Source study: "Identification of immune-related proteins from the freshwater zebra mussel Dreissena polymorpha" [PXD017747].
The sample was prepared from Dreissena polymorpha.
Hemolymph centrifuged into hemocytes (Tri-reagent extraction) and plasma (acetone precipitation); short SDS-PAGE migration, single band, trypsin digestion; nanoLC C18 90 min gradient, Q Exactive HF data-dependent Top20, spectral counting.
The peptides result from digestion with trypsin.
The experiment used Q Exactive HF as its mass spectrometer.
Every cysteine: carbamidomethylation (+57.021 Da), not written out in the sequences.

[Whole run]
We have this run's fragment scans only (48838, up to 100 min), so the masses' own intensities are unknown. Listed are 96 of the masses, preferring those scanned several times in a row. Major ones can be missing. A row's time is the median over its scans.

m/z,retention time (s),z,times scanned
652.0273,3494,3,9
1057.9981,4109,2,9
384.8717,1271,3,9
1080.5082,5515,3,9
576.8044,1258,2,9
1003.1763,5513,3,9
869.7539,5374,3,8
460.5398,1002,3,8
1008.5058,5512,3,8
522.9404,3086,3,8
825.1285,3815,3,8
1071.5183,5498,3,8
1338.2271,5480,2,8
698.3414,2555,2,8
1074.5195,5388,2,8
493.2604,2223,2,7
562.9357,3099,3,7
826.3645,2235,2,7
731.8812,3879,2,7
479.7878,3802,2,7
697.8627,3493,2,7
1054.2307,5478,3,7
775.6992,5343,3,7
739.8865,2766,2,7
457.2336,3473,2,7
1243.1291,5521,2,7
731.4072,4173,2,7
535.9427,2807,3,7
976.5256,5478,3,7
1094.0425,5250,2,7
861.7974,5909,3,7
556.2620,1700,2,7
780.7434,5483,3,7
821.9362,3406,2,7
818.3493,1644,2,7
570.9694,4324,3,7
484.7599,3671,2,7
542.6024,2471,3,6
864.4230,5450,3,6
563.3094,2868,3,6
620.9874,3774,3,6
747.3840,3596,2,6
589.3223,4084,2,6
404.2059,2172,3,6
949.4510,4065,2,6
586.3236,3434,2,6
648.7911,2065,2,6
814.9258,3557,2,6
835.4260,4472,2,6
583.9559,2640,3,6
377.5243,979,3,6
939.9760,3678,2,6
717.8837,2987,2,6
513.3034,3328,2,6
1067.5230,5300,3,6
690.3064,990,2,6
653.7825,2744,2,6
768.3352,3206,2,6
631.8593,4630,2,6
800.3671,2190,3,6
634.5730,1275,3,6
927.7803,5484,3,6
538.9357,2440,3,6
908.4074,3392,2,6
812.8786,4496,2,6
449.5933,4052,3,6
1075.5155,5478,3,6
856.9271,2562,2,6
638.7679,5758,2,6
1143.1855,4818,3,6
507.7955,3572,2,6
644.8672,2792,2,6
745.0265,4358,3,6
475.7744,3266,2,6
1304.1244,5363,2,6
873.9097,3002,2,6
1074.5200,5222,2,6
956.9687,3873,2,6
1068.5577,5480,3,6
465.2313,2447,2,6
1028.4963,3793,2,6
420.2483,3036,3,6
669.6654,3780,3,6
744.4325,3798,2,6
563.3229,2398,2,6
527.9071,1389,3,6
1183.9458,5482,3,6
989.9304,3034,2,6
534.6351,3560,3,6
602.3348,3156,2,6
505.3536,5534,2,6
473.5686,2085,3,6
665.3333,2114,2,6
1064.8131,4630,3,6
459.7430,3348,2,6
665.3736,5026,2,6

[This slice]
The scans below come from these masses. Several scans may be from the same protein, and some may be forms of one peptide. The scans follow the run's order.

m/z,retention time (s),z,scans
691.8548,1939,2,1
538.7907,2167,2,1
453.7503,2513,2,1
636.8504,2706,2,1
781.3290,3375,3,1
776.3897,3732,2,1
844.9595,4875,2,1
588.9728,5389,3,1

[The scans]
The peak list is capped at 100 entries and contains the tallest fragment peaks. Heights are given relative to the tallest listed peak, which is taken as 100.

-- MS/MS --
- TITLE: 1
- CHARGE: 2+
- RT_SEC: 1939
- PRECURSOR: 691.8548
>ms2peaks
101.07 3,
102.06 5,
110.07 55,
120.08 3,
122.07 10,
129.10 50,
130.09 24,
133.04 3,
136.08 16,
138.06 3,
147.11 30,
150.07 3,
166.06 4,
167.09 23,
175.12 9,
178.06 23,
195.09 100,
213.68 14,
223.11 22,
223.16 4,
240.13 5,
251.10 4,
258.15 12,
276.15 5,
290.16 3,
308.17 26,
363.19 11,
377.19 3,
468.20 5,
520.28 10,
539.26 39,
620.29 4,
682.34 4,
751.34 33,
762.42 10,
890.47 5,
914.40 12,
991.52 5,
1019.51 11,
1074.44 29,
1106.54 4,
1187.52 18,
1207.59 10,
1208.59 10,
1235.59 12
Fragment ions: 147.11 (y1); 276.15 (y2); 363.19 (y3); 620.29 (y5); 251.10 (b2); 520.28 (b4); 762.42 (b6); 890.47 (b7); 1019.51 (b8); 1106.54 (b9); 1235.59 (b10); 129.10 (y1-H2O); 130.09 (y1-NH3); 258.15 (y2-H2O); 223.11 (a2); 991.52 (a8); 1207.59 (a10); 682.34 (parent-H2O(2+)); 101.07 (imm Q); 102.06 (imm E); 136.08 (imm Y); 1208.59 (a10+i)
Possible sequences:
#1 SYIRLEQESEK isolated at M+1 | 99%
Source protein: Uncharacterized protein (DPMN_113168, A0A9D4KHY8)

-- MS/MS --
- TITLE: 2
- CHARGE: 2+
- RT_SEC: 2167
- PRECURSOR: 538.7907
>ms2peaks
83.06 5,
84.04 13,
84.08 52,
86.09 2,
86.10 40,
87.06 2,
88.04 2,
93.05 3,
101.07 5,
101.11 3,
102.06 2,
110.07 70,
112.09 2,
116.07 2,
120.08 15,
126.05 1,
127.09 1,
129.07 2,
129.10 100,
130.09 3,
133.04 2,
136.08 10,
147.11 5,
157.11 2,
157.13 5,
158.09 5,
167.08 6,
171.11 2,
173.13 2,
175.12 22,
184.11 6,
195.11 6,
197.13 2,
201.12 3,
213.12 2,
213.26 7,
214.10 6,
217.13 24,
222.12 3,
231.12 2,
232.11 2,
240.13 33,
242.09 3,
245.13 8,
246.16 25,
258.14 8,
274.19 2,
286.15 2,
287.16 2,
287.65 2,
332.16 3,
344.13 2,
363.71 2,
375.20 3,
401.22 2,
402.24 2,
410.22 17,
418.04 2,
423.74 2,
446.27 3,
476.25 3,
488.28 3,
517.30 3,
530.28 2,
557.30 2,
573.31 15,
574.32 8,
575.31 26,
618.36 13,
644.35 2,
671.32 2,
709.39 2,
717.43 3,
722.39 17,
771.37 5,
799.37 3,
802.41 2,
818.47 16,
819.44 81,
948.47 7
Fragment ions: 175.12 (y1); 246.16 (y2); 375.20 (y3); 488.28 (y4); 575.31 (y5); 722.39 (y6); 819.44 (y7); 410.22 (y7(2+)); 948.47 (y8); 258.14 (b2); 157.11 (y1-H2O); 158.09 (y1-NH3); 557.30 (y5-H2O); 802.41 (y7-NH3); 401.22 (y7-H2O(2+)); 240.13 (b2-H2O); 101.11 (a1); 173.13 (int(SI-CO)); 201.12 (int(SI)); 217.13 (int(PF-CO)); 245.13 (int(PF)); 332.16 (int(PFS)); 84.04 (imm E-H2O); 84.08 (imm K-NH3); 86.10 (imm L/I); 102.06 (imm E); 112.09 (imm R-NH3); 120.08 (imm F)
Possible sequences:
#1 KEPFSIEAR | 99%
Source protein: Uncharacterized protein (DPMN_113168, A0A9D4KHY8)

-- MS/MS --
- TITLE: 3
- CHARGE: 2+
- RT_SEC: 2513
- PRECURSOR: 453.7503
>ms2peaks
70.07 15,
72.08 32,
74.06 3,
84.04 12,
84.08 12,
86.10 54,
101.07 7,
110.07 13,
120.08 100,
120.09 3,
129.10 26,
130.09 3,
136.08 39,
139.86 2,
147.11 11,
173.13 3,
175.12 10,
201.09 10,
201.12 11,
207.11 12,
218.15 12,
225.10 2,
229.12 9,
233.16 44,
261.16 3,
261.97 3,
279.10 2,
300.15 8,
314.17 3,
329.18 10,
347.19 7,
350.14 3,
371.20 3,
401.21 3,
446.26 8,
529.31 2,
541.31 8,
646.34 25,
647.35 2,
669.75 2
Fragment ions: 147.11 (y1); 218.15 (y2); 347.19 (y3); 446.26 (y4); 646.34 (y6); 261.16 (b2); 129.10 (y1-H2O); 130.09 (y1-NH3); 201.12 (y2-NH3); 329.18 (y3-H2O); 233.16 (a2); 201.09 (int(AE)); 229.12 (int(EV)); 300.15 (int(AEV)); 314.17 (int(LAE)); 72.08 (imm V); 84.04 (imm E-H2O); 84.08 (imm K-NH3); 86.10 (imm L/I); 120.08 (imm F)
Possible sequences:
#1 FLAEVEAK | 85%
Source protein: Uncharacterized protein (DPMN_113168, A0A9D4KHY8)

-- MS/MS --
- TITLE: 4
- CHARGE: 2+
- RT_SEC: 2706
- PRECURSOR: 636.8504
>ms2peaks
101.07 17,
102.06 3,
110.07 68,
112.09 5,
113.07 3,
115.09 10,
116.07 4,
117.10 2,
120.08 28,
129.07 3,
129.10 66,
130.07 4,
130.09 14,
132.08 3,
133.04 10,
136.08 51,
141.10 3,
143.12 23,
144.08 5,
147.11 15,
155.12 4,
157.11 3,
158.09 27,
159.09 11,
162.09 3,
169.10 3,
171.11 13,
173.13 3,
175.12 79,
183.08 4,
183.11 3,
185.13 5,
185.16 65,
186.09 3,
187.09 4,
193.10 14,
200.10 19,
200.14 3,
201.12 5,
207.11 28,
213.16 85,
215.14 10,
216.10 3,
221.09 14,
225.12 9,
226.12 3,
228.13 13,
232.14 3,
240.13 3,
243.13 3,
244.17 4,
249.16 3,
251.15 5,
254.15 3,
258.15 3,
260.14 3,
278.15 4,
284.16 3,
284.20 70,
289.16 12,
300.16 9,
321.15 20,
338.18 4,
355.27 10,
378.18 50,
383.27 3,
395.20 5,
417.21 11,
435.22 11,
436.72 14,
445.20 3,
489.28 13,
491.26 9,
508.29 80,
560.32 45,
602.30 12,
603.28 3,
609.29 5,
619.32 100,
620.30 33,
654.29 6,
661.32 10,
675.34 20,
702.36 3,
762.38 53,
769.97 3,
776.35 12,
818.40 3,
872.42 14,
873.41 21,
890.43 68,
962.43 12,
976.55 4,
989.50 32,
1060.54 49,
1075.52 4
Fragment ions: 175.12 (y1); 232.14 (y2); 289.16 (y3); 489.28 (y5); 560.32 (y6); 675.34 (y7); 762.38 (y8); 890.43 (y9); 989.50 (y10); 1060.54 (y11); 213.16 (b2); 284.20 (b3); 383.27 (b4); 157.11 (y1-H2O); 158.09 (y1-NH3); 872.42 (y9-H2O); 873.41 (y9-NH3); 436.72 (y9-H2O(2+)); 185.16 (a2); 355.27 (a4); 143.12 (int(AV-CO)); 171.11 (int(AV)); 173.13 (int(SL-CO)); 183.11 (int(SL-H2O)); 185.13 (int(LA)); 200.14 (int(VQ-CO)); 201.12 (int(SL)); 216.10 (int(QS)); 228.13 (int(VQ)); 240.13 (int(SLG-H2O)); 258.15 (int(SLG)); 101.07 (imm Q); 112.09 (imm R-NH3)
Possible sequences:
#1 VLAVQSDASLGGR | 99%
Source protein: Uncharacterized protein (DPMN_113168, A0A9D4KHY8)

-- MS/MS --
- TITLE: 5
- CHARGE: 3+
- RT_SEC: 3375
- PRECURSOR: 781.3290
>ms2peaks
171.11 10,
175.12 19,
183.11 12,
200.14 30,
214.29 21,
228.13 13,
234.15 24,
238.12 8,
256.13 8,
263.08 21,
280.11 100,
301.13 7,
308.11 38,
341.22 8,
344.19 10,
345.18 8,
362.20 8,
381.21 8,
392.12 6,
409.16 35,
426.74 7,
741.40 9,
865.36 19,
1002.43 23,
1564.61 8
Fragment ions: 234.15 (y2); 362.20 (y3); 865.36 (y7); 1002.43 (y8); 1564.61 (y12); 308.11 (b2); 409.16 (b3); 344.19 (y3-H2O); 345.18 (y3-NH3); 280.11 (a2); 171.11 (int(GI)); 200.14 (int(VQ-CO)); 228.13 (int(VQ)); 238.12 (int(PTG-H2O)); 256.13 (int(PTG))
Possible sequences:
#1 CFTPTGIDCTWHDECVQSK isolated at M+1 | 90%
Source protein: Uncharacterized protein (DPMN_172854, A0A9D4IDN9)

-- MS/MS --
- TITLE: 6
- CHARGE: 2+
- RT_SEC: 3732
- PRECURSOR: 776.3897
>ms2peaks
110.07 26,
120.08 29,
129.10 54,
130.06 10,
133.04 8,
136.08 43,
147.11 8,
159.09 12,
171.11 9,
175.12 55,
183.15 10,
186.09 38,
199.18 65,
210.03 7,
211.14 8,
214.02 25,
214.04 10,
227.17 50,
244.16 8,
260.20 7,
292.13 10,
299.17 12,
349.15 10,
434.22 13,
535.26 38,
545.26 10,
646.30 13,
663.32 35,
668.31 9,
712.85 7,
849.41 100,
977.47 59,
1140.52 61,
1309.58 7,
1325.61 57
Fragment ions: 175.12 (y1); 434.22 (y3); 535.26 (y4); 663.32 (y5); 849.41 (y6); 977.47 (y7); 1140.52 (y8); 1325.61 (y10); 227.17 (b2); 646.30 (y5-NH3); 199.18 (a2); 171.11 (int(LG)); 186.09 (int(GQ)); 292.13 (int(QY)); 299.17 (int(LGQ)); 349.15 (int(GQY)); 133.04 (imm C(cam)); 136.08 (imm Y); 159.09 (imm W)
Possible sequences:
#1 LLGQYQWQTCVR | 99%
Source protein: Uncharacterized protein (DPMN_172854, A0A9D4IDN9)

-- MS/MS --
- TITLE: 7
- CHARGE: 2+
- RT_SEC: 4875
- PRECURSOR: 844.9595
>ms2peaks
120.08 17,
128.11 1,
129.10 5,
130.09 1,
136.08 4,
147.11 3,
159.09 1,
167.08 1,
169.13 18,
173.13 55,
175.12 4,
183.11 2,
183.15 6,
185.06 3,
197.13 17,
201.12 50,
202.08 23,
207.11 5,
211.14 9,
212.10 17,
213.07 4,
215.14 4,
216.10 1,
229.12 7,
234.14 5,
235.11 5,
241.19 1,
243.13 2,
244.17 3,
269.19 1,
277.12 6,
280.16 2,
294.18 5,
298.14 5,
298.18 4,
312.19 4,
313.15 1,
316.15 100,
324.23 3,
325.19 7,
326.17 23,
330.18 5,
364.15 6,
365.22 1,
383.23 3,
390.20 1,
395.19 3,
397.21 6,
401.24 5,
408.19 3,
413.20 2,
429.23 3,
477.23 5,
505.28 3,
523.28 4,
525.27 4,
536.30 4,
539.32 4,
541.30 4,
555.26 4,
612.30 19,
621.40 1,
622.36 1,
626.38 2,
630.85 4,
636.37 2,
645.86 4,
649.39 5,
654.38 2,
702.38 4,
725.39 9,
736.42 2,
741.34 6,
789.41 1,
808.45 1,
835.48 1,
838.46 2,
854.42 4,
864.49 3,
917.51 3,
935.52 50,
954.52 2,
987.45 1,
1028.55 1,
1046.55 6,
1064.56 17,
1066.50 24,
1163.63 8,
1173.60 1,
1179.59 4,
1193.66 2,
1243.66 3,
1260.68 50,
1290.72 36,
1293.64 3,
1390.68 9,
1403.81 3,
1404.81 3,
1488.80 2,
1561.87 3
Fragment ions: 147.11 (y1); 234.14 (y2); 397.21 (y3); 525.27 (y4); 612.30 (y5); 725.39 (y6); 838.46 (y7); 935.52 (y8); 1064.56 (y9); 1163.63 (y10); 1260.68 (y11); 630.85 (y11(2+)); 1488.80 (y13); 201.12 (b2); 316.15 (b3); 429.23 (b4); 129.10 (y1-H2O); 130.09 (y1-NH3); 917.51 (y8-H2O); 1046.55 (y9-H2O); 1243.66 (y11-NH3); 183.11 (b2-H2O); 298.14 (b3-H2O); 173.13 (a2); 401.24 (a4); 169.13 (int(PV-CO)); 183.15 (int(LP-CO)); 197.13 (int(PV)); 211.14 (int(LP)); 216.10 (int(SQ)); 229.12 (int(ID)); 324.23 (int(PLL)); 326.17 (int(DLP)); 536.30 (int(PVEPL)); 539.32 (int(PLLSQ)); 649.39 (int(PVEPLL)); 702.38 (int(PLLSQY)); 136.08 (imm Y)
Possible sequences:
#1 SIDLPVEPLLSQYSK | 99%
Source protein: Uncharacterized protein (DPMN_113168, A0A9D4KHY8)

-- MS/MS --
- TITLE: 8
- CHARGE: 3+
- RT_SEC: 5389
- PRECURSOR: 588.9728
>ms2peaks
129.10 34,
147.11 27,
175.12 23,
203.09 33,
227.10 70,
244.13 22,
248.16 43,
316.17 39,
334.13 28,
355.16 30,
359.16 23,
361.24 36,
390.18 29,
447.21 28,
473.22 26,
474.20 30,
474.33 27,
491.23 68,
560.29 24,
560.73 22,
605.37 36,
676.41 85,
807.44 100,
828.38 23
Fragment ions: 147.11 (y1); 248.16 (y2); 361.24 (y3); 474.33 (y4); 605.37 (y5); 676.41 (y6); 807.44 (y7); 390.18 (b3); 491.23 (b4); 129.10 (y1-H2O); 473.22 (b4-H2O); 474.20 (b4-NH3); 203.09 (int(MA)); 227.10 (int(PE)); 316.17 (int(IMA)); 334.13 (int(MAM)); 355.16 (int(PEQ))
Possible sequences:
#1 QNFTPEQIMAMLLTK | 99%
Source protein: Uncharacterized protein (DPMN_113168, A0A9D4KHY8)

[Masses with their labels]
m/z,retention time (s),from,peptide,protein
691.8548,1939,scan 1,SYIRLEQESEK isolated at M+1,Uncharacterized protein (A0A9D4KHY8)
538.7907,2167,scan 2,KEPFSIEAR,Uncharacterized protein (A0A9D4KHY8)
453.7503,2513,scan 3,FLAEVEAK,Uncharacterized protein (A0A9D4KHY8)
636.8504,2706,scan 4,VLAVQSDASLGGR,Uncharacterized protein (A0A9D4KHY8)
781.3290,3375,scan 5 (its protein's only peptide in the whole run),CFTPTGIDCTWHDECVQSK isolated at M+1,Uncharacterized protein (A0A9D4IDN9) (rests on one peptide)
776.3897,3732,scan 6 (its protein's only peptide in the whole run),LLGQYQWQTCVR,Uncharacterized protein (A0A9D4IDN9) (rests on one peptide)
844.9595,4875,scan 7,SIDLPVEPLLSQYSK,Uncharacterized protein (A0A9D4KHY8)
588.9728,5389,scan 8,QNFTPEQIMAMLLTK,Uncharacterized protein (A0A9D4KHY8)

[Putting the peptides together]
- Scans 1, 2, 3, 4, 7 and 8: 6 peptides of Uncharacterized protein (DPMN_113168, A0A9D4KHY8). These scans cover residues 112-126, 224-236, 264-274, 439-447, 592-606 and 727-734 of its 855 residues.
- Scans 5 and 6: 2 peptides of Uncharacterized protein (DPMN_172854, A0A9D4IDN9). These scans cover residues 45-56 and 121-139 of its 465 residues.